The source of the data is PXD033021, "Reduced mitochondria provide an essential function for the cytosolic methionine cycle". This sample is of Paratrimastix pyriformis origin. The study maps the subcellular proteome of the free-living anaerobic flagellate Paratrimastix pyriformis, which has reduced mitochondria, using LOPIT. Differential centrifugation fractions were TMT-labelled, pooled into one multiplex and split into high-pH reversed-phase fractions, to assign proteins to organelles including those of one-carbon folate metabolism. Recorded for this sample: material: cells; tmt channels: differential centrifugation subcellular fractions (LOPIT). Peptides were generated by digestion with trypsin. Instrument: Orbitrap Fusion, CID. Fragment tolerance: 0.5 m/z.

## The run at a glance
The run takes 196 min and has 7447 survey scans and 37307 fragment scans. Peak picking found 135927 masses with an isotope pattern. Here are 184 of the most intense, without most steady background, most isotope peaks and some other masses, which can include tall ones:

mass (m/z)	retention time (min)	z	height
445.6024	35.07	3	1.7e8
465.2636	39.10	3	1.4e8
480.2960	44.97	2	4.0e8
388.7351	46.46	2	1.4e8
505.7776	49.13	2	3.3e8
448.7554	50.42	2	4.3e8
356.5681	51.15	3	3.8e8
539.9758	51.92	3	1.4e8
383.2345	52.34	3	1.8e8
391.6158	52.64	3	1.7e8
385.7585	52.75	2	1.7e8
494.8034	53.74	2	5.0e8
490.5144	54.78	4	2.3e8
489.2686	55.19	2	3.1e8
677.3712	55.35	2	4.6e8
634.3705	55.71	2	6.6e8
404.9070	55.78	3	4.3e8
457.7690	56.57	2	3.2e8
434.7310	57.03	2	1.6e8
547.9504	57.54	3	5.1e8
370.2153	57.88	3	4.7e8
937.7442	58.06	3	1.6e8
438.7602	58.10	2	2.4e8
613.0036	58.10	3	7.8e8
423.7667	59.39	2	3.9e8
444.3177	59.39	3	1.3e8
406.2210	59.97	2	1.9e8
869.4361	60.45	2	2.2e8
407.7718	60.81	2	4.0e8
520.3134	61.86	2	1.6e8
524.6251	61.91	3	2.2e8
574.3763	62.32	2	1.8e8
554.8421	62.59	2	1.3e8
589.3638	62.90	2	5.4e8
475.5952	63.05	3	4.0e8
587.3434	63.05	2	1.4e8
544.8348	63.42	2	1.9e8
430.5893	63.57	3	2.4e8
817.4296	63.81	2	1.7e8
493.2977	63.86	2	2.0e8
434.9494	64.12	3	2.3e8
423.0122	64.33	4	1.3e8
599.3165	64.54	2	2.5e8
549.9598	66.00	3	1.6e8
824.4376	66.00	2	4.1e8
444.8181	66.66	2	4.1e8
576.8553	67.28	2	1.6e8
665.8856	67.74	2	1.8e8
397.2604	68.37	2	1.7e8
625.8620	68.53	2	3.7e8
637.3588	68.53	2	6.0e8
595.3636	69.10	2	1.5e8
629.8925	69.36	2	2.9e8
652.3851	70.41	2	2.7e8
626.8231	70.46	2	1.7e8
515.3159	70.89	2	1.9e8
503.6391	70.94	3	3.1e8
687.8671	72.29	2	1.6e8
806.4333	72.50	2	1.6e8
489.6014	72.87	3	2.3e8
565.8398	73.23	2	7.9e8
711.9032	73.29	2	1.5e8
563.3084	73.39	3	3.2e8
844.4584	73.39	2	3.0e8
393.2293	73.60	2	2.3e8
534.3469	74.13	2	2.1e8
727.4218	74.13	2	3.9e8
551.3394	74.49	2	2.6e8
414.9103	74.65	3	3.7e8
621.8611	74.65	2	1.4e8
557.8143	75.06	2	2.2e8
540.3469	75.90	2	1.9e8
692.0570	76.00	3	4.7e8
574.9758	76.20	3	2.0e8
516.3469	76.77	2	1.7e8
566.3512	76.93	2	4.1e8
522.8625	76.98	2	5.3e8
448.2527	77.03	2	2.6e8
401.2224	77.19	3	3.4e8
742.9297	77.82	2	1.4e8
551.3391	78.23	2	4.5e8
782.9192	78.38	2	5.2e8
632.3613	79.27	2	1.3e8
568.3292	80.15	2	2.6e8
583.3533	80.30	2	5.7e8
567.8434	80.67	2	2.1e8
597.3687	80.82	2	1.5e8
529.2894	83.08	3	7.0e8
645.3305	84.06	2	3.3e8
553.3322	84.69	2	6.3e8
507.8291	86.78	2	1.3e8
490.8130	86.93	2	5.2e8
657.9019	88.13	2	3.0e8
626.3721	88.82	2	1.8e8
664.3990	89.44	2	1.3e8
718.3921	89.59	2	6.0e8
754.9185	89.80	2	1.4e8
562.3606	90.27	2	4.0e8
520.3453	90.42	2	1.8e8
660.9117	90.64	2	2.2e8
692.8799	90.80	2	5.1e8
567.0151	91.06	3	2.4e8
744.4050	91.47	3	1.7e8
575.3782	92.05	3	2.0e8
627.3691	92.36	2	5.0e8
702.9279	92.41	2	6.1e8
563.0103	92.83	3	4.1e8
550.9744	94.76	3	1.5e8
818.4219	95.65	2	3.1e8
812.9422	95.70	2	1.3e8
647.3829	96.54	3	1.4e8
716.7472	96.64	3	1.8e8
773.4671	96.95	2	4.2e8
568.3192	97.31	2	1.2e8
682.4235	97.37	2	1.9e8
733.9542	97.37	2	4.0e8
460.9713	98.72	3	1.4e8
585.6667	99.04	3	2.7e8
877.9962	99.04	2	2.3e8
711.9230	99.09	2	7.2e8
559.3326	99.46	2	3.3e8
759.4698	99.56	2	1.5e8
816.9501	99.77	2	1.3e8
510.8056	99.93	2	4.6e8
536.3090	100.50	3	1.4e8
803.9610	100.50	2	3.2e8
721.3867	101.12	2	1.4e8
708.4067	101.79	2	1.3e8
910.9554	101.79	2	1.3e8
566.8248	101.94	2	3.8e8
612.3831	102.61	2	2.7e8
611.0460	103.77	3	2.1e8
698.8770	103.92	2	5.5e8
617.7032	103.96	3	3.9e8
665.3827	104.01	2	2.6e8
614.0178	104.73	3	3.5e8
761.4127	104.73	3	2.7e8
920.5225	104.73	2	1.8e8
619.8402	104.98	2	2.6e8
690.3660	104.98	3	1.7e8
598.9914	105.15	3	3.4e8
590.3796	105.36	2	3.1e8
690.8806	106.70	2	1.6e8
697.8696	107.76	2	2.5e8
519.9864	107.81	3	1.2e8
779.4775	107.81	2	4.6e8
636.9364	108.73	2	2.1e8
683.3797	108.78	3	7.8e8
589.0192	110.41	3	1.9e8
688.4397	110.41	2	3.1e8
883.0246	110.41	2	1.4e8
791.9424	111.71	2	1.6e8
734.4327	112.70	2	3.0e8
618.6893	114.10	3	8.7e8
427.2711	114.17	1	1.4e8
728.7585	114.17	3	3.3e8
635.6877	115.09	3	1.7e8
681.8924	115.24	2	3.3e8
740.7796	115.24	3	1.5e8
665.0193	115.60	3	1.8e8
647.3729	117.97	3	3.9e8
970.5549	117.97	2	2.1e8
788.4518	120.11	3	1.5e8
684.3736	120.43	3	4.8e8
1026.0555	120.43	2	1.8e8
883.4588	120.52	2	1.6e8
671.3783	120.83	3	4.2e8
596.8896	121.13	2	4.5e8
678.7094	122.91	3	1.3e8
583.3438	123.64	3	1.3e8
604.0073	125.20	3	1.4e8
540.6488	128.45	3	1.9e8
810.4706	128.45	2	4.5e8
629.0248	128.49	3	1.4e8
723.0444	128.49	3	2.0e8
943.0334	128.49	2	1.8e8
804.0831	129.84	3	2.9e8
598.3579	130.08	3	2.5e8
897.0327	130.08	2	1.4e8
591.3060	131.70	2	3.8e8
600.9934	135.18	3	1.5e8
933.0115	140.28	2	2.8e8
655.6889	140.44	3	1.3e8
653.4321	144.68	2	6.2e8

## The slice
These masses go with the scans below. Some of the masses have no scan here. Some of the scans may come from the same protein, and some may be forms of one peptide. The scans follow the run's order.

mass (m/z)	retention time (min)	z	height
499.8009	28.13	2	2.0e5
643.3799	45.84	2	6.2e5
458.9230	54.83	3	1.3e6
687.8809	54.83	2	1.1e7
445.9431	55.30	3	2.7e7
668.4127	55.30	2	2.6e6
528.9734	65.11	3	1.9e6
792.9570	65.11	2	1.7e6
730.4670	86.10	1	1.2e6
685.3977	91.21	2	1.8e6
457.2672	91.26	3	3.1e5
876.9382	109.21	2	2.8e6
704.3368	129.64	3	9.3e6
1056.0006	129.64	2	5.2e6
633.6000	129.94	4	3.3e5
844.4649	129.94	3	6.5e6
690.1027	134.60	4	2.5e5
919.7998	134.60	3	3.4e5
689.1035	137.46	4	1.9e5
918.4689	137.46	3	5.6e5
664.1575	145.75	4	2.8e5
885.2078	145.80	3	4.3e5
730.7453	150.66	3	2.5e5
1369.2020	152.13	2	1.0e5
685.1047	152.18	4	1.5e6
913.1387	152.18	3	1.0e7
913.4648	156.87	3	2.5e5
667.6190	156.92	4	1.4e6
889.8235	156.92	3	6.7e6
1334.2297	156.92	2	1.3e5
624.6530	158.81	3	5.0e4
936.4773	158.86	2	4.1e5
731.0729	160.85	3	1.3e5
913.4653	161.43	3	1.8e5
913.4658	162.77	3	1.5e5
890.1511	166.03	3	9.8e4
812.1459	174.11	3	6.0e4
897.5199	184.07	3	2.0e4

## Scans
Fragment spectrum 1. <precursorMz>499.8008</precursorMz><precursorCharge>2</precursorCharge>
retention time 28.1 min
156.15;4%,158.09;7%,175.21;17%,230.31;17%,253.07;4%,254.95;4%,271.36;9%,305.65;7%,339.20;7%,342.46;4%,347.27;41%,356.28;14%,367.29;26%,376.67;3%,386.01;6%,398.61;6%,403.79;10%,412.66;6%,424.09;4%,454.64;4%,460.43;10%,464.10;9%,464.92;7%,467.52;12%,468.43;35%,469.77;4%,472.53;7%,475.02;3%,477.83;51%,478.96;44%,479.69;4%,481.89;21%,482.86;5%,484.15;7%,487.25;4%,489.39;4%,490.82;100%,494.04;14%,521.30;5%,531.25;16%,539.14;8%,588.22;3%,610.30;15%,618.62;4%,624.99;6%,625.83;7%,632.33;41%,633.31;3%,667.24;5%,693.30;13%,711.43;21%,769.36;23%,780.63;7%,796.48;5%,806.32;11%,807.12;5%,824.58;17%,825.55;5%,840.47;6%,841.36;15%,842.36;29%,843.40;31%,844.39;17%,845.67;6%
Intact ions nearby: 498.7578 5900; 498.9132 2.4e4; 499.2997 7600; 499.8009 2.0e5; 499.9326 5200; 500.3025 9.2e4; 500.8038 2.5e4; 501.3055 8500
Fragment matches: [(175.21, "y1"), (460.43, "y4"), (531.25, "y5"), (632.33, "y6"), (367.29, "b1"), (468.43, "b2"), (610.30, "b4"), (711.43, "b5"), (356.28, "b5^2+"), (824.58, "b6"), (158.09, "y1-17"), (271.36, "y2-17"), (521.30, "b3-18"), (693.30, "b5-18"), (339.20, "a1"), (490.82, "precursor-18^2+"), (633.31, "y6 13C"), (825.55, "b6 13C")]
Shortlist:
1. (tmt)-HTAATLR | high, 95%

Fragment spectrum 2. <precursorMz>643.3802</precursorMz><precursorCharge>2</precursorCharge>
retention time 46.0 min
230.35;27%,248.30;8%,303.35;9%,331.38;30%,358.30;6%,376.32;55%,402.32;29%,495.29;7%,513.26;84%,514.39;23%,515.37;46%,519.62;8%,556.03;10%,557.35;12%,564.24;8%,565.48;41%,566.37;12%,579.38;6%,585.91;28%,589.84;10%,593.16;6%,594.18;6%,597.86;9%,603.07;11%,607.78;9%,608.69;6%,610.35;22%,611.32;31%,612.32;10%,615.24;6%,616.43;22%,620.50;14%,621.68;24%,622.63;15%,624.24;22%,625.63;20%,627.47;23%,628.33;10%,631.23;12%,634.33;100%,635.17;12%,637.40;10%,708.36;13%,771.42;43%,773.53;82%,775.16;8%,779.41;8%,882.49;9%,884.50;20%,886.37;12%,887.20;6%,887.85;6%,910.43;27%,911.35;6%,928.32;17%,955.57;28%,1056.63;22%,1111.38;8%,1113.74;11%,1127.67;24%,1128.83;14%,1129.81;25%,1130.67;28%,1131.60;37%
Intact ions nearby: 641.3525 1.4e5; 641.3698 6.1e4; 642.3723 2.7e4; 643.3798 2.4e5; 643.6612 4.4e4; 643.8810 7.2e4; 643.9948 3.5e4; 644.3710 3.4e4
Fragment matches: [(376.32, "y1"), (513.26, "y2"), (771.42, "y4"), (884.50, "y5"), (955.57, "y6"), (331.38, "b1"), (402.32, "b2"), (515.37, "b3"), (773.53, "b5"), (910.43, "b6"), (358.30, "y1-18"), (495.29, "y2-18"), (303.35, "a1"), (616.43, "a4"), (882.49, "a6"), (634.33, "precursor-18^2+"), (514.39, "y2 13C"), (911.35, "b6 13C")]
Shortlist:
1. (tmt)-TALEEHK(tmt) | low, 60%

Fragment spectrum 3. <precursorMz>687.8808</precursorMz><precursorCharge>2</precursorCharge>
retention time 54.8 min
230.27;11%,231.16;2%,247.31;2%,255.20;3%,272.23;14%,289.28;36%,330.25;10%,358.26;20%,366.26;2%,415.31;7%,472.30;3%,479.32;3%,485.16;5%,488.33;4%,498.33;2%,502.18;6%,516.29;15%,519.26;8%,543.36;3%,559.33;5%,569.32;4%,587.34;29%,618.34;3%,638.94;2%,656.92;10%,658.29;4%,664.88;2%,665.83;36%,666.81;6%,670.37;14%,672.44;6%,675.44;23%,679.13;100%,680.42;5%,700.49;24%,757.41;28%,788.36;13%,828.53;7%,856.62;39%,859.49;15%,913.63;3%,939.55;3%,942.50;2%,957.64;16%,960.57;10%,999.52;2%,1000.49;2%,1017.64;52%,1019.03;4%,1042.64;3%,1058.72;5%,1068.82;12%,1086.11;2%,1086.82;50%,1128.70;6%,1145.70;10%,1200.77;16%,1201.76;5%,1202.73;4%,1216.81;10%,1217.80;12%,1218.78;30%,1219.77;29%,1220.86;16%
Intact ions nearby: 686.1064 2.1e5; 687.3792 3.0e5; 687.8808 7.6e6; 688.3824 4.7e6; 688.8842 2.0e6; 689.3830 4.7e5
Fragment matches: [(289.28, "y2"), (519.26, "y4"), (618.34, "y5"), (675.44, "y6"), (788.36, "y7"), (859.49, "y8"), (960.57, "y9"), (1017.64, "y10"), (358.26, "b1"), (415.31, "b2"), (516.29, "b3"), (587.34, "b4"), (700.49, "b5"), (757.41, "b6"), (856.62, "b7"), (957.64, "b8"), (1086.82, "b9"), (1200.77, "b10"), (272.23, "y2-17"), (942.50, "y9-18"), (999.52, "y10-18"), (498.33, "b3-18"), (569.32, "b4-18"), (939.55, "b8-18"), (330.25, "a1"), (488.33, "a3"), (559.33, "a4"), (1058.72, "a9"), (679.13, "precursor-18^2+"), (1201.76, "b10 13C")]
Shortlist:
1. (tmt)-QGTALGVTENR | very high, 99%

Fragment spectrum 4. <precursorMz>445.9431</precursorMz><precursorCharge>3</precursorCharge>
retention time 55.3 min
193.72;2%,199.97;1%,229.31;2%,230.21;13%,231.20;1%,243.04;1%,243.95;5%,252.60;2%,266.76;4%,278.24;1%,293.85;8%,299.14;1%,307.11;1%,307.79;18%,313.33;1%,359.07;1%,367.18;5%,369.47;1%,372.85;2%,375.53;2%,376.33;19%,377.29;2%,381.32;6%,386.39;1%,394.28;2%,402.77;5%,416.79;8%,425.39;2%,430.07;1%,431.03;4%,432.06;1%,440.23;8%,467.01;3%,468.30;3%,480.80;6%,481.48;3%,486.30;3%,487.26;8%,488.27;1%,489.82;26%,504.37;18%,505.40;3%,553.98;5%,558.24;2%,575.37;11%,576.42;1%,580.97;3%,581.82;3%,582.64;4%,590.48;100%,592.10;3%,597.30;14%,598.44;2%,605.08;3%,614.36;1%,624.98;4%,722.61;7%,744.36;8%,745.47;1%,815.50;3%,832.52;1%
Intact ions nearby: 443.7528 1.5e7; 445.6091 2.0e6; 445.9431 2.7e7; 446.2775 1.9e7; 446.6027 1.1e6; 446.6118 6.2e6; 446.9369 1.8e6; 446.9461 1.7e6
Fragment matches: [(376.33, "y1"), (504.37, "y2"), (575.37, "y3"), (722.61, "y4"), (193.72, "b1^2+"), (307.79, "b3^2+"), (381.32, "b4^2+"), (416.79, "b5^2+"), (480.80, "b6^2+"), (597.30, "b3-17"), (440.23, "precursor-18^3+"), (377.29, "y1 13C"), (505.40, "y2 13C"), (576.42, "y3 13C"), (598.44, "b3-17 13C")]
Shortlist:
1. (tmt)-RVEFAQK(tmt) | very high, 99%

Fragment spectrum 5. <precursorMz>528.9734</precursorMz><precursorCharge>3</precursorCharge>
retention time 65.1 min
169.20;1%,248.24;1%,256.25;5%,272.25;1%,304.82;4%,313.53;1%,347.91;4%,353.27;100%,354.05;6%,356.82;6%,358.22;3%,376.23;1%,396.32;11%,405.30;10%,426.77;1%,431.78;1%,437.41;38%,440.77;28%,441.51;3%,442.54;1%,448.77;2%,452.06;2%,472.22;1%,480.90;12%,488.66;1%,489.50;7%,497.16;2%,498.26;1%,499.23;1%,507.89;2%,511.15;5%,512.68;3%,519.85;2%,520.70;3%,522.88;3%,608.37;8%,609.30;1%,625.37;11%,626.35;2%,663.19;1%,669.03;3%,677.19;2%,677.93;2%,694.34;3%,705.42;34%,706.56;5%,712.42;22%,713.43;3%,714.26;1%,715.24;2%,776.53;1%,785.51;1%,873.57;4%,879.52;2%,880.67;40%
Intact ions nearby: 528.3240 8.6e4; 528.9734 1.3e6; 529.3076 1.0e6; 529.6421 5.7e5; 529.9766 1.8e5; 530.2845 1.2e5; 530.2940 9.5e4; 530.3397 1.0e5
Fragment matches: [(256.25, "y5^2+"), (304.82, "y6^2+"), (705.42, "y7"), (353.27, "y7^2+"), (873.57, "y9"), (437.41, "y9^2+"), (480.90, "y10^2+"), (358.22, "b1"), (625.37, "b4"), (712.42, "b5"), (405.30, "b6^2+"), (880.67, "b7"), (440.77, "b7^2+"), (489.50, "b8^2+"), (396.32, "y4-18"), (694.34, "b5-18"), (626.35, "b4 13C"), (706.56, "y7 13C"), (713.43, "b5 13C")]
Shortlist:
1. (tmt)-QPAVSPAPPPAPAR | very high, 99%

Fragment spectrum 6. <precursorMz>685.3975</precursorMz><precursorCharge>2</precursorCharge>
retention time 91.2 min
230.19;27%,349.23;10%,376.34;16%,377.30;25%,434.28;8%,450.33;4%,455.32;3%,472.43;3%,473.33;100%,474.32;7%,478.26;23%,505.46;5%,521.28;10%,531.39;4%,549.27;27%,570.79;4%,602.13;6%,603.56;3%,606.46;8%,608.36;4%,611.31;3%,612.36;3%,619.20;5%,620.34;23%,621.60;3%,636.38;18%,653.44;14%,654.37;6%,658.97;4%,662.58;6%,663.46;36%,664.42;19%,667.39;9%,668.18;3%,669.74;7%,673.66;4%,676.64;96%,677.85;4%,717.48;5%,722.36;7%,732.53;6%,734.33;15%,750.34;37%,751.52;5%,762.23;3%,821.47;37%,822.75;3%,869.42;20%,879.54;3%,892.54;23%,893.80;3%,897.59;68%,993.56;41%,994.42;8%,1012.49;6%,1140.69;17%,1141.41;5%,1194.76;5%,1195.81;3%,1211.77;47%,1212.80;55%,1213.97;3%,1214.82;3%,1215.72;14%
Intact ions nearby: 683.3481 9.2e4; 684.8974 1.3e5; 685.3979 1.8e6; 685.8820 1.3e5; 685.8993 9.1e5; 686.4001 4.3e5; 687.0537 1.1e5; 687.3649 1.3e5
Fragment matches: [(376.34, "y1"), (473.33, "y2"), (620.34, "y3"), (734.33, "y4"), (821.47, "y5"), (892.54, "y6"), (993.56, "y7"), (377.30, "b1"), (478.26, "b2"), (549.27, "b3"), (636.38, "b4"), (750.34, "b5"), (897.59, "b6"), (455.32, "y2-18"), (717.48, "y4-17"), (531.39, "b3-18"), (732.53, "b5-18"), (879.54, "b6-18"), (349.23, "a1"), (450.33, "a2"), (521.28, "a3"), (608.36, "a4"), (722.36, "a5"), (869.42, "a6"), (676.64, "precursor-18^2+"), (474.32, "y2 13C"), (751.52, "b5 13C")]
Shortlist:
1. (tmt)-FTASNFPK(tmt) | very high, 99%

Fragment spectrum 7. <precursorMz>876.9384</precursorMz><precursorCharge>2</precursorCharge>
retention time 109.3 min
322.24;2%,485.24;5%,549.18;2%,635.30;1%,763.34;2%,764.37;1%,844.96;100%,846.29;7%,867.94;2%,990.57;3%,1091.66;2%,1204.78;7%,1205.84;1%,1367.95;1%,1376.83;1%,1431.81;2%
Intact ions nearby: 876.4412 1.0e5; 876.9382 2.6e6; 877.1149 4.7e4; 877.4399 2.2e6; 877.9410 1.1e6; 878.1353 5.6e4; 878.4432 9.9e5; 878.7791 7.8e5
Fragment matches: [(322.24, "y2"), (990.57, "y8"), (1204.78, "y10"), (549.18, "b3"), (1431.81, "b11"), (1205.84, "y10 13C")]
Shortlist:
1. (tmt)-M(ox)GDITPEELAEFR | high, 90%

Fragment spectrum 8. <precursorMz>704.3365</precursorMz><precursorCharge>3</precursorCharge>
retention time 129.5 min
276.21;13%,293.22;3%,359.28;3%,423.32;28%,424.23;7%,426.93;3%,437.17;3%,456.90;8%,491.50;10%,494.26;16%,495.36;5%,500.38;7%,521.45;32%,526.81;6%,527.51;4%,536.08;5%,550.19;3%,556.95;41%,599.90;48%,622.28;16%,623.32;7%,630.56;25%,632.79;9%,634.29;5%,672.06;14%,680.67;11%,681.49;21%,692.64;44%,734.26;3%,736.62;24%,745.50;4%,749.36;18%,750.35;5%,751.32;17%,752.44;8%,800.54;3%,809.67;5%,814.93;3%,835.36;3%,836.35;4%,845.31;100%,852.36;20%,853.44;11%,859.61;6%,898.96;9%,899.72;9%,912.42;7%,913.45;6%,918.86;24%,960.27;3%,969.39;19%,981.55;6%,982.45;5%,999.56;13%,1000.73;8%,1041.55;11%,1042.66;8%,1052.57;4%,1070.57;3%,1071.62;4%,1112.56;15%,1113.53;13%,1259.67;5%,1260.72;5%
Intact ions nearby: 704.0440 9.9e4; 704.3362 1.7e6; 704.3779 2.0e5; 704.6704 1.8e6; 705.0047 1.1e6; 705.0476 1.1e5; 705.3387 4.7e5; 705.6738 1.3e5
Fragment matches: [(276.21, "y2"), (423.32, "y3"), (494.26, "y4"), (622.28, "y5"), (751.32, "y6"), (852.36, "y7"), (426.93, "y7^2+"), (999.56, "y8"), (500.38, "y8^2+"), (1070.57, "y9"), (536.08, "y9^2+"), (599.90, "y10^2+"), (359.28, "b1"), (634.29, "b4"), (749.36, "b5"), (912.42, "b6"), (456.90, "b6^2+"), (1041.55, "b7"), (521.45, "b7^2+"), (1112.56, "b8"), (556.95, "b8^2+"), (1259.67, "b9"), (630.56, "b9^2+"), (680.67, "b10^2+"), (745.50, "b11^2+"), (809.67, "b12^2+"), (845.31, "b13^2+"), (918.86, "b14^2+"), (969.39, "b15^2+"), (981.55, "y8-18"), (491.50, "y8-18^2+"), (1052.57, "y9-18"), (672.06, "b10-18^2+"), (736.62, "b11-18^2+"), (800.54, "b12-18^2+"), (424.23, "y3 13C"), (495.36, "y4 13C"), (623.32, "y5 13C"), (750.35, "b5 13C"), (752.44, "y6 13C"), (853.44, "y7 13C"), (1000.73, "y8 13C"), (1042.66, "b7 13C"), (1113.53, "b8 13C")]
Shortlist:
1. (tmt)-EAGFDYEAFTEQAFTR | very high, 99%

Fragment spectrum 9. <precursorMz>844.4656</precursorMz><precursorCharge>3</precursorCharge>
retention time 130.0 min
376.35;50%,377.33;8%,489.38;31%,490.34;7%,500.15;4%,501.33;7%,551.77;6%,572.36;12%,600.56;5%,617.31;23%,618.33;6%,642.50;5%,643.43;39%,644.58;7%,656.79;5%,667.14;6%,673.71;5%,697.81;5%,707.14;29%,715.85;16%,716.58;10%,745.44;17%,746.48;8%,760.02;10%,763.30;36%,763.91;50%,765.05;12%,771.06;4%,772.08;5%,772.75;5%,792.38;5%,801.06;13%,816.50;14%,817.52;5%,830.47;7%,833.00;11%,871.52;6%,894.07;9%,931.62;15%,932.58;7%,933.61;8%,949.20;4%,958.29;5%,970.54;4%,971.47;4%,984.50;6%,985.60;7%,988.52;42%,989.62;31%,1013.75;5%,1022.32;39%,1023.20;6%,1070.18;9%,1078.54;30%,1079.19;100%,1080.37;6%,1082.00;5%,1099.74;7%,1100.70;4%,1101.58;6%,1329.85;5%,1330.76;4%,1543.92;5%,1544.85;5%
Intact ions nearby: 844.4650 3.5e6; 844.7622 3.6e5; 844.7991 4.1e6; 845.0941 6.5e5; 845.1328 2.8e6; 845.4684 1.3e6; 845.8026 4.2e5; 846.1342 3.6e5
Fragment matches: [(376.35, "y1"), (489.38, "y2"), (617.31, "y3"), (745.44, "y4"), (816.50, "y5"), (931.62, "y6"), (988.52, "y7"), (1101.58, "y8"), (501.33, "b3"), (572.36, "b4"), (643.43, "b5"), (871.52, "b7"), (984.50, "b8"), (715.85, "b12^2+"), (1543.92, "b13"), (801.06, "b14^2+"), (894.07, "b16^2+"), (1022.32, "b18^2+"), (1078.54, "b19^2+"), (970.54, "y7-18"), (707.14, "b12-18^2+"), (763.30, "b13-18^2+"), (377.33, "y1 13C"), (490.34, "y2 13C"), (618.33, "y3 13C"), (644.58, "b5 13C"), (746.48, "y4 13C"), (817.52, "y5 13C"), (932.58, "y6 13C"), (989.62, "y7 13C"), (1544.85, "b13 13C")]
Shortlist:
1. (tmt)-SALAAPMLDTETLGDAQQLK(tmt) | very high, 99%

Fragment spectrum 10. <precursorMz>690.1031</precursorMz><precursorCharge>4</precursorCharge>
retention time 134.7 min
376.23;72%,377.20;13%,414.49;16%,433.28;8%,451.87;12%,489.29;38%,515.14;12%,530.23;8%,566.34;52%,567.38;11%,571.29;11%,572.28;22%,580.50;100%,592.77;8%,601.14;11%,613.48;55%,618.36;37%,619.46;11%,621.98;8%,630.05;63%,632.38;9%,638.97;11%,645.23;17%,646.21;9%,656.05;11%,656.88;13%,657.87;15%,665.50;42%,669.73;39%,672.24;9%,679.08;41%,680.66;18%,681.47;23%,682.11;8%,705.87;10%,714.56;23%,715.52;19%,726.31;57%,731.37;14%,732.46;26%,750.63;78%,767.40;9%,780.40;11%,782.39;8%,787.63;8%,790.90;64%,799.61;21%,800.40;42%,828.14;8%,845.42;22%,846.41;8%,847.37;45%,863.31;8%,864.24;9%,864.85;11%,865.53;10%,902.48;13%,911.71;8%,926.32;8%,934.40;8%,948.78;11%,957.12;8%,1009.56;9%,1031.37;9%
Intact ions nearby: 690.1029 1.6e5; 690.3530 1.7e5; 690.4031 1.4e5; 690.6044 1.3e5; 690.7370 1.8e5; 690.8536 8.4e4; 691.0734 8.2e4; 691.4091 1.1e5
Fragment matches: [(376.23, "y1"), (566.34, "y2"), (780.40, "y4"), (592.77, "y7^2+"), (750.63, "y10^2+"), (800.40, "y11^2+"), (864.85, "y12^2+"), (957.12, "y14^2+"), (645.23, "b4"), (732.46, "b5"), (845.42, "b6"), (902.48, "b7"), (630.05, "b10^2+"), (665.50, "b11^2+"), (787.63, "b13^2+"), (433.28, "a2"), (377.20, "y1 13C"), (567.38, "y2 13C"), (646.21, "b4 13C"), (846.41, "b6 13C")]
Shortlist:
1. (tmt)-AC(cam)LASLGQEVADEQM(ox)ETLW(kyn)K(tmt) | high, 90%

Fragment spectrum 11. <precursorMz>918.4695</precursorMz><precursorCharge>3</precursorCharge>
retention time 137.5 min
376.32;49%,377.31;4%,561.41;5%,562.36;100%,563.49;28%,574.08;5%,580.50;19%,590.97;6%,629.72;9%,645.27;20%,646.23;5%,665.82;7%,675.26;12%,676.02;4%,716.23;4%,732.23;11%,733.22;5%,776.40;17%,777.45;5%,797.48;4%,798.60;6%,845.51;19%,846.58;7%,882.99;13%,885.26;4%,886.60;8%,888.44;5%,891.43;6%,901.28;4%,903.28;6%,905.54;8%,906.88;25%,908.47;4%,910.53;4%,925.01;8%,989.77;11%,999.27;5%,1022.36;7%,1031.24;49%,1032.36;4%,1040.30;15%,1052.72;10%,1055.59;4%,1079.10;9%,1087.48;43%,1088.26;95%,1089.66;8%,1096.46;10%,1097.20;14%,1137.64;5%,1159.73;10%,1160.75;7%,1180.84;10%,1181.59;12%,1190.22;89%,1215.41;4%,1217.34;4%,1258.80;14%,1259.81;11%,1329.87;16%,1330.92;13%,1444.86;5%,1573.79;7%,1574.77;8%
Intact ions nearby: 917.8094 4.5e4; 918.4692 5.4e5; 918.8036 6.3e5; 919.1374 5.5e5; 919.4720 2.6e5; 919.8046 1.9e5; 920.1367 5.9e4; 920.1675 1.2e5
Against scan 10, this peptide measures about 4.00 Da lighter. Shared peaks include scan 10's b4, b5, b6, b10^2+ and y1. Moved by the same mass, divided by the ion's charge: that scan's y2 to 562.36, y4 to 776.40, y7^2+ to 590.97.
Fragment matches: [(376.32, "y1"), (562.36, "y2"), (675.26, "y3"), (776.40, "y4"), (905.54, "y5"), (1052.72, "y6"), (590.97, "y7^2+"), (645.27, "b4"), (732.23, "b5"), (845.51, "b6"), (1159.73, "b9"), (580.50, "b9^2+"), (1258.80, "b10"), (629.72, "b10^2+"), (1329.87, "b11"), (1444.86, "b12"), (1573.79, "b13"), (925.01, "b15^2+"), (989.77, "b16^2+"), (1040.30, "b17^2+"), (1096.46, "b18^2+"), (888.44, "y5-17"), (1031.24, "b17-18^2+"), (1087.48, "b18-18^2+"), (1180.84, "y7 or b19-18^2+"), (377.31, "y1 13C"), (563.49, "y2 13C"), (646.23, "b4 13C"), (733.22, "b5 13C"), (777.45, "y4 13C"), (846.58, "b6 13C"), (1160.75, "b9 13C"), (1259.81, "b10 13C"), (1330.92, "b11 13C"), (1574.77, "b13 13C")]
Shortlist:
1. (tmt)-AC(cam)LASLGQEVADEQM(ox)ETLWK(tmt) | very high, 99%

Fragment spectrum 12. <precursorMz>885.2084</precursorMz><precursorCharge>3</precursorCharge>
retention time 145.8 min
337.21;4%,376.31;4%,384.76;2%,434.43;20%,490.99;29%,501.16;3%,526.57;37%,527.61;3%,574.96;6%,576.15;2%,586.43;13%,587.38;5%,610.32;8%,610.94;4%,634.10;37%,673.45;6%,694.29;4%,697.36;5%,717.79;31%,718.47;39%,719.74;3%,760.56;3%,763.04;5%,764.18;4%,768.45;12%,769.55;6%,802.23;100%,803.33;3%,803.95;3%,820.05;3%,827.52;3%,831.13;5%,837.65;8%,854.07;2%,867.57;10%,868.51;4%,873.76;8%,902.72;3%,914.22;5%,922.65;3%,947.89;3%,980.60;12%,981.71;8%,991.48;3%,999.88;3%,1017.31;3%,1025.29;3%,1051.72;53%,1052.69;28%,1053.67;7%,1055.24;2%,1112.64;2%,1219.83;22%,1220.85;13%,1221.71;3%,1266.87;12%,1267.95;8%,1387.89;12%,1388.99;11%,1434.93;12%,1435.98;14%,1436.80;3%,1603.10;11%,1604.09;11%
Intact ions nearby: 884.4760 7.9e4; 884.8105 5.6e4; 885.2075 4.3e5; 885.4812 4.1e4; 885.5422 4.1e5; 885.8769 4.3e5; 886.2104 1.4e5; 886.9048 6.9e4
Fragment matches: [(376.31, "y1"), (586.43, "y3"), (673.45, "y4"), (337.21, "y4^2+"), (760.56, "y5"), (902.72, "y7"), (1112.64, "y9"), (1266.87, "y11"), (634.10, "y11^2+"), (1434.93, "y13"), (717.79, "y13^2+"), (1603.10, "y15"), (802.23, "y15^2+"), (837.65, "y16^2+"), (697.36, "b5"), (768.45, "b6"), (867.57, "b7"), (434.43, "b7^2+"), (980.60, "b8"), (490.99, "b8^2+"), (1051.72, "b9"), (526.57, "b9^2+"), (1219.83, "b11"), (1387.89, "b13"), (820.05, "b16^2+"), (587.38, "y3 13C"), (769.55, "b6 13C"), (868.51, "b7 13C"), (981.71, "b8 13C"), (1052.69, "b9 13C"), (1220.85, "b11 13C"), (1267.95, "y11 13C"), (1388.99, "b13 13C"), (1604.09, "y15 13C")]
Shortlist:
1. (tmt)-ALSPVAVLAPAPAPGPLAASSPLK(tmt) | very high, 99%

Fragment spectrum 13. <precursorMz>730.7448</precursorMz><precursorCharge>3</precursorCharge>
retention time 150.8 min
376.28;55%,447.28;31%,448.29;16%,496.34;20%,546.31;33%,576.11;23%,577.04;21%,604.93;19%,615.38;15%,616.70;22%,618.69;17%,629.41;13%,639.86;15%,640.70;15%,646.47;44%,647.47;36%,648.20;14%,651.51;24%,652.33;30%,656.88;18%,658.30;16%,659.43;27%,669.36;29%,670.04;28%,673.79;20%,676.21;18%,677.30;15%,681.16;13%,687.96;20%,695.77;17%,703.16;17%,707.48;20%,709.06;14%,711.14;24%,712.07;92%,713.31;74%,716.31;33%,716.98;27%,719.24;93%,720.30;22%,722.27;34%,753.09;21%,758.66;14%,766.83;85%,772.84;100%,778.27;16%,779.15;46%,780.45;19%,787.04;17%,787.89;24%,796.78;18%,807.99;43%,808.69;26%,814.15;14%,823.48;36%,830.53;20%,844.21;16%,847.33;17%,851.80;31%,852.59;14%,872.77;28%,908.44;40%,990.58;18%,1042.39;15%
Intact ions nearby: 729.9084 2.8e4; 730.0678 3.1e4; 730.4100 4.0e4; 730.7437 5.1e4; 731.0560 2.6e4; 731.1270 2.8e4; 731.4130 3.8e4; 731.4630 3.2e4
Fragment matches: [(376.28, "y1"), (447.28, "y2"), (658.30, "y10^2+"), (722.27, "y12^2+"), (779.15, "y13^2+"), (990.58, "b8"), (716.31, "b12^2+"), (772.84, "b13^2+"), (807.99, "b14^2+"), (908.44, "b16^2+"), (629.41, "y4-18")]
Shortlist:
1. (tmt)-AFADLAGDLQAQLAEAK(tmt) | very high, 99%

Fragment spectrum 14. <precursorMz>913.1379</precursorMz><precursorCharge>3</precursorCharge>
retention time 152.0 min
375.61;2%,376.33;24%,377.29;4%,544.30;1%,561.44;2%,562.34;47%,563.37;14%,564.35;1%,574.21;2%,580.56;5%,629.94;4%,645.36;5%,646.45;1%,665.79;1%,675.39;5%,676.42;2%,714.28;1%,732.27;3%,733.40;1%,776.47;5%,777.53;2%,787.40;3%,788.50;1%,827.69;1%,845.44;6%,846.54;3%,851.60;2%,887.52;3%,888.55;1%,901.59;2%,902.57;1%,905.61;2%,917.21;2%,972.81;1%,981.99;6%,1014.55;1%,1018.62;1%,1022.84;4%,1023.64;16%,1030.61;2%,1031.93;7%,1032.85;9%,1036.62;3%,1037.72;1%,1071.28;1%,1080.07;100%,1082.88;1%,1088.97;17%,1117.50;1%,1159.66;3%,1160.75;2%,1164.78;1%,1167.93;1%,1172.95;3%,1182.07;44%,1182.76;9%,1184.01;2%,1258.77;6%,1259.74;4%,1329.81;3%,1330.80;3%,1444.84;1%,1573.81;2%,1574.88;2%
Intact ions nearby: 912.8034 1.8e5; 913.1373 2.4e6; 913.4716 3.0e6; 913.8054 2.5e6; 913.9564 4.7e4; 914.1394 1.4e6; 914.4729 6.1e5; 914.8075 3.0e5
Relative to scan 11, the neutral mass is about 15.99 Da lighter. The peaks in common include scan 11's b10^2+, b11, b13, y1, y2, y3, y4 and y5. Moved by the same mass, divided by the ion's charge: that scan's b17^2+ to 1031.93, y6 to 1036.62.
Fragment matches: [(376.33, "y1"), (562.34, "y2"), (675.39, "y3"), (776.47, "y4"), (905.61, "y5"), (1036.62, "y6"), (645.36, "b4"), (732.27, "b5"), (845.44, "b6"), (1030.61, "b8"), (1159.66, "b9"), (1258.77, "b10"), (629.94, "b10^2+"), (1329.81, "b11"), (1573.81, "b13"), (787.40, "b13^2+"), (851.60, "b14^2+"), (1031.93, "b17^2+"), (1088.97, "b18^2+"), (1182.07, "b19^2+"), (887.52, "y5-18"), (377.29, "y1 13C"), (563.37, "y2 13C"), (646.45, "b4 13C"), (676.42, "y3 13C"), (733.40, "b5 13C"), (777.53, "y4 13C"), (846.54, "b6 13C"), (888.55, "y5-18 13C"), (1037.72, "y6 13C"), (1160.75, "b9 13C"), (1259.74, "b10 13C"), (1330.80, "b11 13C"), (1574.88, "b13 13C")]
Shortlist:
1. (tmt)-AC(cam)LASLGQEVADEQMETLWK(tmt) | very high, 99%

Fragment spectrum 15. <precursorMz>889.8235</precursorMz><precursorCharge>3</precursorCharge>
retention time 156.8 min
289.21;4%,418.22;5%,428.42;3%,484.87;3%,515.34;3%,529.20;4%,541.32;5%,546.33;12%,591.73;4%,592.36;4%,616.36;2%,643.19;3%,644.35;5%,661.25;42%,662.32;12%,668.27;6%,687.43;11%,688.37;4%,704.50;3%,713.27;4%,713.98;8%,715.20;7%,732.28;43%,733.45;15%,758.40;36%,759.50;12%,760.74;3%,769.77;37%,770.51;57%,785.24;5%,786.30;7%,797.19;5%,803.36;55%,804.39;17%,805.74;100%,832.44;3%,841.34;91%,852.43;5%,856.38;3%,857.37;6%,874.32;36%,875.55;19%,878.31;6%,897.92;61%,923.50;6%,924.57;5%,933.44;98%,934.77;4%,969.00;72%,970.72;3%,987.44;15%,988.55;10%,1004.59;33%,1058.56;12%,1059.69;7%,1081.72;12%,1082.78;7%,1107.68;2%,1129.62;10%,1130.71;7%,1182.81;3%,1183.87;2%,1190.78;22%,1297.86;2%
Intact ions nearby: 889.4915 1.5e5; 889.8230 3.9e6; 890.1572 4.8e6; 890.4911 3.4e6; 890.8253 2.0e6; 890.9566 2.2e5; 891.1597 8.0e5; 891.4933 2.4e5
Fragment matches: [(289.21, "y2"), (418.22, "y3"), (546.33, "y4"), (661.25, "y5"), (732.28, "y6"), (803.36, "y7"), (874.32, "y8"), (987.44, "y9"), (1058.56, "y10"), (1129.62, "y11"), (515.34, "b3"), (616.36, "b4"), (687.43, "b5"), (758.40, "b6"), (1081.72, "b9"), (1182.81, "b10"), (1297.86, "b11"), (769.77, "b13^2+"), (805.74, "b14^2+"), (841.34, "b15^2+"), (933.44, "b17^2+"), (969.00, "b18^2+"), (529.20, "y4-17"), (643.19, "y5-18"), (644.35, "y5-17"), (786.30, "y7-17"), (856.38, "y8-18"), (857.37, "y8-17"), (704.50, "b12-18^2+"), (897.92, "b16^2+ or y17-18^2+"), (662.32, "y5 13C"), (688.37, "b5 13C"), (733.45, "y6 13C"), (759.50, "b6 13C"), (804.39, "y7 13C"), (988.55, "y9 13C"), (1059.69, "y10 13C"), (1082.78, "b9 13C"), (1130.71, "y11 13C"), (1183.87, "b10 13C")]
Shortlist:
1. (tmt)-ALTTAAPLLTDQLAALAAADQENR | very high, 99%

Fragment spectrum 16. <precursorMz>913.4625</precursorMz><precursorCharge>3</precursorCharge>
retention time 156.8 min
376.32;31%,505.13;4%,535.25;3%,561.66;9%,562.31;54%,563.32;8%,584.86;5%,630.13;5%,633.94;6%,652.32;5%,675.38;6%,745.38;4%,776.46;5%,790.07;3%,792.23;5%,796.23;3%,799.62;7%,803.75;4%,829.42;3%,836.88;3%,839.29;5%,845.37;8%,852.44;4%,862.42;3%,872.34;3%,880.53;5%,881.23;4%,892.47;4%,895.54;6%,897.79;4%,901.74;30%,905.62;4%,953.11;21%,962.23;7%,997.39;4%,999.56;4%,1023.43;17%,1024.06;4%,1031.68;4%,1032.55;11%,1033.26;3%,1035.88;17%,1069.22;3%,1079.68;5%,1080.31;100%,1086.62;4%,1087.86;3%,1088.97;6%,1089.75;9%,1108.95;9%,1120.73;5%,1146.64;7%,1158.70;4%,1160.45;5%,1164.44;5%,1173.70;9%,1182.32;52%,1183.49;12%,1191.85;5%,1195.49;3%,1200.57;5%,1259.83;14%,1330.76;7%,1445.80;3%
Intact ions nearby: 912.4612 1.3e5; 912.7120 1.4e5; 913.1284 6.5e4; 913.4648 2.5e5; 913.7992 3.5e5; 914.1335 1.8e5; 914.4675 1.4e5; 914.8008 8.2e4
Compared with scan 14, the neutral mass is about 0.97 Da heavier. The peaks in common include that scan's b6, b18^2+, b19^2+, y1, y2, y3, y4 and y5.
Fragment matches: [(376.32, "y1"), (562.31, "y2"), (675.38, "y3"), (776.46, "y4"), (905.62, "y5"), (790.07, "y11^2+"), (845.37, "b6"), (1031.68, "b8"), (1160.45, "b9"), (1259.83, "b10"), (1330.76, "b11"), (1445.80, "b12"), (1032.55, "b17^2+"), (1088.97, "b18^2+"), (1182.32, "b19^2+"), (1146.64, "y7-18"), (1023.43, "b17-18^2+"), (1080.31, "b18-18^2+"), (563.32, "y2 13C")]
Shortlist:
1. (tmt)-AC(cam)LASLGQ(deam)EVADEQMETLWK(tmt) | high, 95%

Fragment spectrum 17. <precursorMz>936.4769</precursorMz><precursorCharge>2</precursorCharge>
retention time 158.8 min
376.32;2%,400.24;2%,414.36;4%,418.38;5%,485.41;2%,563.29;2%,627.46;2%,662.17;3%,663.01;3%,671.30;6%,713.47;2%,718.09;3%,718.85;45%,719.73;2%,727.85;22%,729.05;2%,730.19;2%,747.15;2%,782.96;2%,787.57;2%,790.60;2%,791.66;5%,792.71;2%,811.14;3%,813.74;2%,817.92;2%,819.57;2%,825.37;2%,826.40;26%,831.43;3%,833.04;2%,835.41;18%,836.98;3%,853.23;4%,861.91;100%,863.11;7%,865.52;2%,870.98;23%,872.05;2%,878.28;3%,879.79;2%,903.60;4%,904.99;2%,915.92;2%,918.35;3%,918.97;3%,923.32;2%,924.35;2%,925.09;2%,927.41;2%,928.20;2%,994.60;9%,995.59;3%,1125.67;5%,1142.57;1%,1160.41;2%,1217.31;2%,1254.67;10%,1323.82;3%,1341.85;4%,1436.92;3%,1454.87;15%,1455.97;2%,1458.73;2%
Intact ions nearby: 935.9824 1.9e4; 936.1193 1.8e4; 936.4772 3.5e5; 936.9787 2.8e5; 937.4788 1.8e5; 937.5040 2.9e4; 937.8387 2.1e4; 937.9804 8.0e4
Fragment matches: [(418.38, "y4"), (414.36, "b2"), (485.41, "b3"), (831.43, "b6"), (994.60, "b7"), (1125.67, "b8"), (1254.67, "b9"), (1341.85, "b10"), (1454.87, "b11"), (400.24, "y4-18"), (713.47, "b5-17"), (1323.82, "b10-18"), (1436.92, "b11-18"), (995.59, "b7 13C"), (1455.97, "b11 13C")]
Shortlist:
1. (tmt)-AIAMNTYMESIQSAL | very high, 99%

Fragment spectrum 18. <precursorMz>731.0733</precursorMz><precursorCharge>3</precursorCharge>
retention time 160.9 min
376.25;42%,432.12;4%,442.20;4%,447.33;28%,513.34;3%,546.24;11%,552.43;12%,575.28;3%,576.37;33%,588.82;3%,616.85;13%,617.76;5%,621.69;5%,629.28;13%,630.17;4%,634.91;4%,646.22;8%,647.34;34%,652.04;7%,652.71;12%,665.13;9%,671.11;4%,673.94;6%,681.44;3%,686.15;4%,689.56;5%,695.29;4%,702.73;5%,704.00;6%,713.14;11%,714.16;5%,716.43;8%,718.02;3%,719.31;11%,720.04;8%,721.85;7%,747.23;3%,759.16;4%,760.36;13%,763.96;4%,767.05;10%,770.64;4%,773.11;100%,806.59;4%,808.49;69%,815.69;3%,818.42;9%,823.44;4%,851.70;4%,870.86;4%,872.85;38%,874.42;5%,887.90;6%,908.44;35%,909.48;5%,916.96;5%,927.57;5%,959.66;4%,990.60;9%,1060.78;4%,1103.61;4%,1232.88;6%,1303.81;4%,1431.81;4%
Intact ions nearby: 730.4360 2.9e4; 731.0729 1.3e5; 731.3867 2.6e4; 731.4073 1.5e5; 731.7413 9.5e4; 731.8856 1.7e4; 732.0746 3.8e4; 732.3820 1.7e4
Against scan 13, the neutral mass is about 0.99 Da heavier. Shared peaks include scan 13's b8, b12^2+, b13^2+, b16^2+, y1 and y2.
Fragment matches: [(376.25, "y1"), (447.33, "y2"), (576.37, "y3"), (647.34, "y4"), (760.36, "y5"), (959.66, "y7"), (818.42, "b6"), (990.60, "b8"), (1103.61, "b9"), (552.43, "b9^2+"), (616.85, "b10^2+"), (652.71, "b11^2+"), (1431.81, "b12"), (716.43, "b12^2+"), (773.11, "b13^2+"), (808.49, "b14^2+"), (908.44, "b16^2+"), (629.28, "y4-18"), (763.96, "b13-18^2+"), (872.85, "b15^2+ or y15^2+"), (630.17, "y4-18 13C")]
Shortlist:
1. (tmt)-AFADLAGDLQ(deam)AQLAEAK(tmt) | very high, 99%

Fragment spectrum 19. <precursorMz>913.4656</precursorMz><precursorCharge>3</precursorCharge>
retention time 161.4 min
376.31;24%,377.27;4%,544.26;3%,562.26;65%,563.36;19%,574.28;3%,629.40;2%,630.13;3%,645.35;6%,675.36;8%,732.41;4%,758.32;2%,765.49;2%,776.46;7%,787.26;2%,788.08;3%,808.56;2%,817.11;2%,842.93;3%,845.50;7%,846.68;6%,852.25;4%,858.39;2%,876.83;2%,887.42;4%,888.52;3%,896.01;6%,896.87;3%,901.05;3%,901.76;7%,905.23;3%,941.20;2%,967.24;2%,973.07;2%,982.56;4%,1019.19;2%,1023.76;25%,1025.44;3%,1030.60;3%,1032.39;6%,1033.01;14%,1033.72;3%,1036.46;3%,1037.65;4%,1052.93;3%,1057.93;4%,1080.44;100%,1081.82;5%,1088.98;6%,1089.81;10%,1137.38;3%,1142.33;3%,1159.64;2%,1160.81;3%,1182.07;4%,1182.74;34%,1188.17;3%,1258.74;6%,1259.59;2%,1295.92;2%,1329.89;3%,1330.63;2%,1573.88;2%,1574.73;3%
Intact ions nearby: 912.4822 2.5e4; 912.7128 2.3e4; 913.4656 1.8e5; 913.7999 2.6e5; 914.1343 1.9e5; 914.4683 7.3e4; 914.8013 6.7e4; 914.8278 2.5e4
The same precursor as scan 16, but 5 min later. A modification may sit on another residue here, which would move the fragments between the two sites. Recurring here: that scan's b6, b18^2+, b19^2+, y1, y2, y3 and y4.
Fragment matches: [(376.31, "y1"), (562.26, "y2"), (675.36, "y3"), (776.46, "y4"), (574.28, "b3"), (645.35, "b4"), (732.41, "b5"), (845.50, "b6"), (1030.60, "b8"), (1159.64, "b9"), (1258.74, "b10"), (1573.88, "b13"), (1088.98, "b18^2+"), (1182.07, "b19^2+"), (842.93, "b14-18^2+"), (1023.76, "b17-18^2+"), (1080.44, "b18-18^2+"), (377.27, "y1 13C"), (563.36, "y2 13C"), (1259.59, "b10 13C")]
Shortlist:
1. (tmt)-AC(cam)LASLGQEVADEQ(deam)METLWK(tmt) | moderate, 75%
2. (tmt)-AC(cam)LASLGQ(deam)EVADEQMETLWK(tmt) | very low, 10%
The site of the modification is ambiguous.

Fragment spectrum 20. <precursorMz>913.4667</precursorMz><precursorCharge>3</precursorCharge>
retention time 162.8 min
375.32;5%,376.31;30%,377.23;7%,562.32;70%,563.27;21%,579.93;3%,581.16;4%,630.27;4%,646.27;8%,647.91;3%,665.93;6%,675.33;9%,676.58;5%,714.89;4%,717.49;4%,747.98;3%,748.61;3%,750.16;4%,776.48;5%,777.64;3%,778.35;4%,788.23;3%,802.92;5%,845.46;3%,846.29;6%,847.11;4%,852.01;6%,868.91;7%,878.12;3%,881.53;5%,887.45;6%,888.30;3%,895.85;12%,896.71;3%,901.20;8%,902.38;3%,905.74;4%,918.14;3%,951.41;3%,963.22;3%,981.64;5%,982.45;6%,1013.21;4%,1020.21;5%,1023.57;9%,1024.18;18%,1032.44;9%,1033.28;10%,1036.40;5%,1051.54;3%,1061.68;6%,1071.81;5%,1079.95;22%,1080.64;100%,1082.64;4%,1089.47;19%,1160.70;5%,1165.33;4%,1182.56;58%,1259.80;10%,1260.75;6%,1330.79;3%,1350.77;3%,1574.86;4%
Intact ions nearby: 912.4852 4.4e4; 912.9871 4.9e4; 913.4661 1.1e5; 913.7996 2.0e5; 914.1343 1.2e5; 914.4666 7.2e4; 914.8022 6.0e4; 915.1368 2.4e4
Same precursor as scan 16, but 6 min later. Shared peaks include that scan's b10, b11, b17^2+, b19^2+, y1, y2, y3 and y4.
Fragment matches: [(376.31, "y1"), (562.32, "y2"), (675.33, "y3"), (776.48, "y4"), (845.46, "b6"), (1160.70, "b9"), (1259.80, "b10"), (1330.79, "b11"), (665.93, "b11^2+"), (1574.86, "b13"), (852.01, "b14^2+"), (1032.44, "b17^2+"), (1089.47, "b18^2+"), (1182.56, "b19^2+"), (887.45, "y5-18"), (1023.57, "b17-18^2+"), (1079.95, "b18-18^2+"), (377.23, "y1 13C"), (563.27, "y2 13C"), (777.64, "y4 13C"), (888.30, "y5-18 13C"), (1260.75, "b10 13C")]
Shortlist:
1. (tmt)-AC(cam)LASLGQ(deam)EVADEQMETLWK(tmt) | moderate, 80%

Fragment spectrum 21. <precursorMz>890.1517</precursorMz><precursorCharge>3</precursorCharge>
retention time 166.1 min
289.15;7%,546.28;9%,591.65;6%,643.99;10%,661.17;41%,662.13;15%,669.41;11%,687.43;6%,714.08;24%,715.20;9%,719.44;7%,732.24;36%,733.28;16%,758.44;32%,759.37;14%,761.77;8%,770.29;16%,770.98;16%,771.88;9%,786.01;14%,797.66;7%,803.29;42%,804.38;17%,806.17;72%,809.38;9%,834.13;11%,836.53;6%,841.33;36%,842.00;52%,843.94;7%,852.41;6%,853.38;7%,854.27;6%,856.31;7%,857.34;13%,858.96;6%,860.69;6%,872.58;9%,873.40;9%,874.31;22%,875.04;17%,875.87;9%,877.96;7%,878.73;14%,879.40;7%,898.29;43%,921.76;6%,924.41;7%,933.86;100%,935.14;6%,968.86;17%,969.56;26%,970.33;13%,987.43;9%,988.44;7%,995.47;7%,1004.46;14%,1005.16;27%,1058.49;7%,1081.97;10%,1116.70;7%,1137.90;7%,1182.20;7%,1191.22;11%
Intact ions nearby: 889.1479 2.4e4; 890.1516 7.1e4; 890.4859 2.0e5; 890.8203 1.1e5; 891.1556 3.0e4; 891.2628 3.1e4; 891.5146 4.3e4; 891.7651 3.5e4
Against scan 15, this peptide measures about 0.98 Da heavier. Recurring here: that scan's y2, y4, y5, y6, y7, y8, y9 and y10.
Fragment matches: [(289.15, "y2"), (546.28, "y4"), (661.17, "y5"), (732.24, "y6"), (803.29, "y7"), (874.31, "y8"), (987.43, "y9"), (1058.49, "y10"), (687.43, "b5"), (758.44, "b6"), (714.08, "b12^2+"), (770.29, "b13^2+"), (806.17, "b14^2+"), (841.33, "b15^2+"), (898.29, "b16^2+"), (933.86, "b17^2+"), (968.86, "b18^2+"), (1004.46, "b19^2+"), (856.31, "y8-18"), (857.34, "y8-17"), (669.41, "b5-18"), (995.47, "b19-18^2+"), (662.13, "y5 13C"), (733.28, "y6 13C"), (759.37, "b6 13C"), (804.38, "y7 13C")]
Shortlist:
1. (tmt)-ALTTAAPLLTDQ(deam)LAALAAADQENR | high, 90%

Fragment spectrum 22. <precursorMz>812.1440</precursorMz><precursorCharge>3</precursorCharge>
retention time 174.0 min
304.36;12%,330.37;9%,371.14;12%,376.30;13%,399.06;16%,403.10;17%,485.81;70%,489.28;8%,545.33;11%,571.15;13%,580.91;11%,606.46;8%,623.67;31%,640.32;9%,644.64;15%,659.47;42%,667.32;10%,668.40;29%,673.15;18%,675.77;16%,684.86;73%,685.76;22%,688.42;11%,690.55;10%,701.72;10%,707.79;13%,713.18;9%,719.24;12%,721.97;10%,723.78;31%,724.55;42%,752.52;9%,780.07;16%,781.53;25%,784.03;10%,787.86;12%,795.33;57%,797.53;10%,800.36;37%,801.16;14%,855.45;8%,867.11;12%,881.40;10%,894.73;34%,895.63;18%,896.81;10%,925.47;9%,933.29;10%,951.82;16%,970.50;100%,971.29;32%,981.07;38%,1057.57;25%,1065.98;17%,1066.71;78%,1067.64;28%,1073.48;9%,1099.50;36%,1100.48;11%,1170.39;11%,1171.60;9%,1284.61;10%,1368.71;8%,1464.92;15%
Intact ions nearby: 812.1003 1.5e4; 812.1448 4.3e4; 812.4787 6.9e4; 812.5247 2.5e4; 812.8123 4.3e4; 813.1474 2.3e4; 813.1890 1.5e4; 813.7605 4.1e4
Fragment matches: [(304.36, "y2"), (403.10, "y3"), (545.33, "y5"), (673.15, "y6"), (970.50, "y9"), (485.81, "y9^2+"), (1099.50, "y10"), (1170.39, "y11"), (1368.71, "y13"), (684.86, "y13^2+"), (894.73, "b6"), (951.82, "b7"), (1066.71, "b8"), (1464.92, "b12"), (881.40, "b15^2+"), (981.07, "b17^2+"), (1065.98, "b19^2+"), (855.45, "y8-18"), (659.47, "b11-18^2+"), (723.78, "b12-18^2+"), (668.40, "b4 or b11^2+"), (781.53, "b5 or b13^2+"), (895.63, "b6 13C"), (1067.64, "b8 13C"), (1100.48, "y10 13C")]
Shortlist:
1. (tmt)-VLLLLLGDPTAEPLSQAAVER | very high, 99%

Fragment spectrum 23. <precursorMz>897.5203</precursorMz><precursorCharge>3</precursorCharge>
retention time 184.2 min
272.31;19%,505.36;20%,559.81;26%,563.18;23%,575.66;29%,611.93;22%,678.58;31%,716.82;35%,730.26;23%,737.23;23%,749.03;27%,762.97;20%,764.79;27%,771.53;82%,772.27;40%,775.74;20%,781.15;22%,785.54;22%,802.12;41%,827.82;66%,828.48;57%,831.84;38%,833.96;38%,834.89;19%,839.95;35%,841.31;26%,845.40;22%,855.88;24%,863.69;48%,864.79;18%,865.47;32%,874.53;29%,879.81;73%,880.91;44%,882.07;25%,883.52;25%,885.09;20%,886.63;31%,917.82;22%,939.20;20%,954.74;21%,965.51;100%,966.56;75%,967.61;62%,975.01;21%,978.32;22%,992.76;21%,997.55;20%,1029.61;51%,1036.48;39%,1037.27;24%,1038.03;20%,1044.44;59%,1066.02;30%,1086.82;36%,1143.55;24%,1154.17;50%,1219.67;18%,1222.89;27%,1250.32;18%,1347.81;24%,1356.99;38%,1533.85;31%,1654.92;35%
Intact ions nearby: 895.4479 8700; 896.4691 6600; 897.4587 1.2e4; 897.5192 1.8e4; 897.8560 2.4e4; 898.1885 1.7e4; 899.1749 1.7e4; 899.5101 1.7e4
Fragment matches: [(965.51, "y9"), (1036.48, "y10"), (831.84, "y16^2+"), (1029.61, "b9"), (678.58, "b13^2+"), (771.53, "b14^2+"), (1654.92, "b15"), (827.82, "b15^2+"), (863.69, "b16^2+"), (272.31, "b3^2+ or y2"), (1066.02, "y22-17^2+ or y22-18^2+"), (966.56, "y9 13C")]
Shortlist:
1. (tmt)-LLSTGAGSLPSAAWLAPLAAEVLPR | high, 90%

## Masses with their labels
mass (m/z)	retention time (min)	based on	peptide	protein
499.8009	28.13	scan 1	(tmt)-HTAATLR	Alpha-actinin A (A0ABQ8U4V7)
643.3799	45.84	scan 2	(tmt)-TALEEHK(tmt) (uncertain)	Alpha-actinin A (A0ABQ8U4V7), if the peptide is right
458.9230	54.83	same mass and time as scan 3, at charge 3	(tmt)-QGTALGVTENR	Alpha-actinin A (A0ABQ8U4V7)
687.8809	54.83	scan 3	(tmt)-QGTALGVTENR	Alpha-actinin A (A0ABQ8U4V7)
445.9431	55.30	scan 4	(tmt)-RVEFAQK(tmt)	Alpha-actinin A (A0ABQ8U4V7)
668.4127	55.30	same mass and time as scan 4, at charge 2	(tmt)-RVEFAQK(tmt)	Alpha-actinin A (A0ABQ8U4V7)
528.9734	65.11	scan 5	(tmt)-QPAVSPAPPPAPAR	WW domain-containing protein (A0ABQ8UL73)
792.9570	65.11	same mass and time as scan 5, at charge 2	(tmt)-QPAVSPAPPPAPAR	WW domain-containing protein (A0ABQ8UL73)
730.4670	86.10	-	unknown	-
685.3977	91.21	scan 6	(tmt)-FTASNFPK(tmt)	WW domain-containing protein (A0ABQ8UL73)
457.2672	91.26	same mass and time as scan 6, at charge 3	(tmt)-FTASNFPK(tmt)	WW domain-containing protein (A0ABQ8UL73)
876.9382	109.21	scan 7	(tmt)-M(ox)GDITPEELAEFR	Alpha-actinin A (A0ABQ8U4V7)
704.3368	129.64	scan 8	(tmt)-EAGFDYEAFTEQAFTR	Alpha-actinin A (A0ABQ8U4V7)
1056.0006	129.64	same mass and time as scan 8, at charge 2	(tmt)-EAGFDYEAFTEQAFTR	Alpha-actinin A (A0ABQ8U4V7)
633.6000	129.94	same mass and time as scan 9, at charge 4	(tmt)-SALAAPMLDTETLGDAQQLK(tmt)	Alpha-actinin A (A0ABQ8U4V7)
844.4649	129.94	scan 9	(tmt)-SALAAPMLDTETLGDAQQLK(tmt)	Alpha-actinin A (A0ABQ8U4V7)
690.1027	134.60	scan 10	(tmt)-AC(cam)LASLGQEVADEQM(ox)ETLW(kyn)K(tmt)	Alpha-actinin A (A0ABQ8U4V7)
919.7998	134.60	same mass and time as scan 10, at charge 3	(tmt)-AC(cam)LASLGQEVADEQM(ox)ETLW(kyn)K(tmt)	Alpha-actinin A (A0ABQ8U4V7)
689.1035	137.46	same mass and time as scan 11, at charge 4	(tmt)-AC(cam)LASLGQEVADEQM(ox)ETLWK(tmt)	Alpha-actinin A (A0ABQ8U4V7)
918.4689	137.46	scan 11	(tmt)-AC(cam)LASLGQEVADEQM(ox)ETLWK(tmt)	Alpha-actinin A (A0ABQ8U4V7)
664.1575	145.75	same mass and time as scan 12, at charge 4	(tmt)-ALSPVAVLAPAPAPGPLAASSPLK(tmt)	WW domain-containing protein (A0ABQ8UL73)
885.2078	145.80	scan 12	(tmt)-ALSPVAVLAPAPAPGPLAASSPLK(tmt)	WW domain-containing protein (A0ABQ8UL73)
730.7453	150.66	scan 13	(tmt)-AFADLAGDLQAQLAEAK(tmt)	Alpha-actinin A (A0ABQ8U4V7)
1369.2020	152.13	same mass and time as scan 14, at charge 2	(tmt)-AC(cam)LASLGQEVADEQMETLWK(tmt)	Alpha-actinin A (A0ABQ8U4V7)
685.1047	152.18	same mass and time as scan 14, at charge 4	(tmt)-AC(cam)LASLGQEVADEQMETLWK(tmt)	Alpha-actinin A (A0ABQ8U4V7)
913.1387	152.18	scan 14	(tmt)-AC(cam)LASLGQEVADEQMETLWK(tmt)	Alpha-actinin A (A0ABQ8U4V7)
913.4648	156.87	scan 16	(tmt)-AC(cam)LASLGQ(deam)EVADEQMETLWK(tmt)	Alpha-actinin A (A0ABQ8U4V7)
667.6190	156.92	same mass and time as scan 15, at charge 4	(tmt)-ALTTAAPLLTDQLAALAAADQENR	Alpha-actinin A (A0ABQ8U4V7)
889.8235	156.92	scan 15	(tmt)-ALTTAAPLLTDQLAALAAADQENR	Alpha-actinin A (A0ABQ8U4V7)
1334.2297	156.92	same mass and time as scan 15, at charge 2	(tmt)-ALTTAAPLLTDQLAALAAADQENR	Alpha-actinin A (A0ABQ8U4V7)
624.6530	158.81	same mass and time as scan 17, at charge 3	(tmt)-AIAMNTYMESIQSAL	Alpha-actinin A (A0ABQ8U4V7)
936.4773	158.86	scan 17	(tmt)-AIAMNTYMESIQSAL	Alpha-actinin A (A0ABQ8U4V7)
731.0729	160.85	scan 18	(tmt)-AFADLAGDLQ(deam)AQLAEAK(tmt)	Alpha-actinin A (A0ABQ8U4V7)
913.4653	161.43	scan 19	(tmt)-AC(cam)LASLGQEVADEQ(deam)METLWK(tmt) (site uncertain)	Alpha-actinin A (A0ABQ8U4V7)
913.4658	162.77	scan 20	(tmt)-AC(cam)LASLGQ(deam)EVADEQMETLWK(tmt) (uncertain)	Alpha-actinin A (A0ABQ8U4V7), if the peptide is right
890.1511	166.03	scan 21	(tmt)-ALTTAAPLLTDQ(deam)LAALAAADQENR	Alpha-actinin A (A0ABQ8U4V7)
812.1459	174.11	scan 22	(tmt)-VLLLLLGDPTAEPLSQAAVER	Telomere length regulation protein TEL2 (A0ABQ8U834)
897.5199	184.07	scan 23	(tmt)-LLSTGAGSLPSAAWLAPLAAEVLPR	Telomere length regulation protein TEL2 (A0ABQ8U834)

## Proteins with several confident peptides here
- Scans 1, 3, 4, 7, 8, 9, 10, 11, 13, 14, 15, 16, 17, 18, 19 and 21: 10 peptides of Alpha-actinin A (PAPYR_10900, A0ABQ8U4V7). These scans cover residues 822-832, 836-842, 1004-1027, 1069-1075, 1202-1233, 1331-1347, 1416-1428, 1449-1468 and 1539-1554 of its 1554 residues. Scans 2 and 20 may belong here too.
- Scans 5, 6 and 12: 3 peptides of WW domain-containing protein (PAPYR_5035, A0ABQ8UL73). These scans cover residues 170-177, 307-330 and 364-377 of its 591 residues.
- Scans 22 and 23: 2 peptides of Telomere length regulation protein TEL2 (PAPYR_10663, A0ABQ8U834). These scans cover residues 158-182 and 361-381 of its 1242 residues.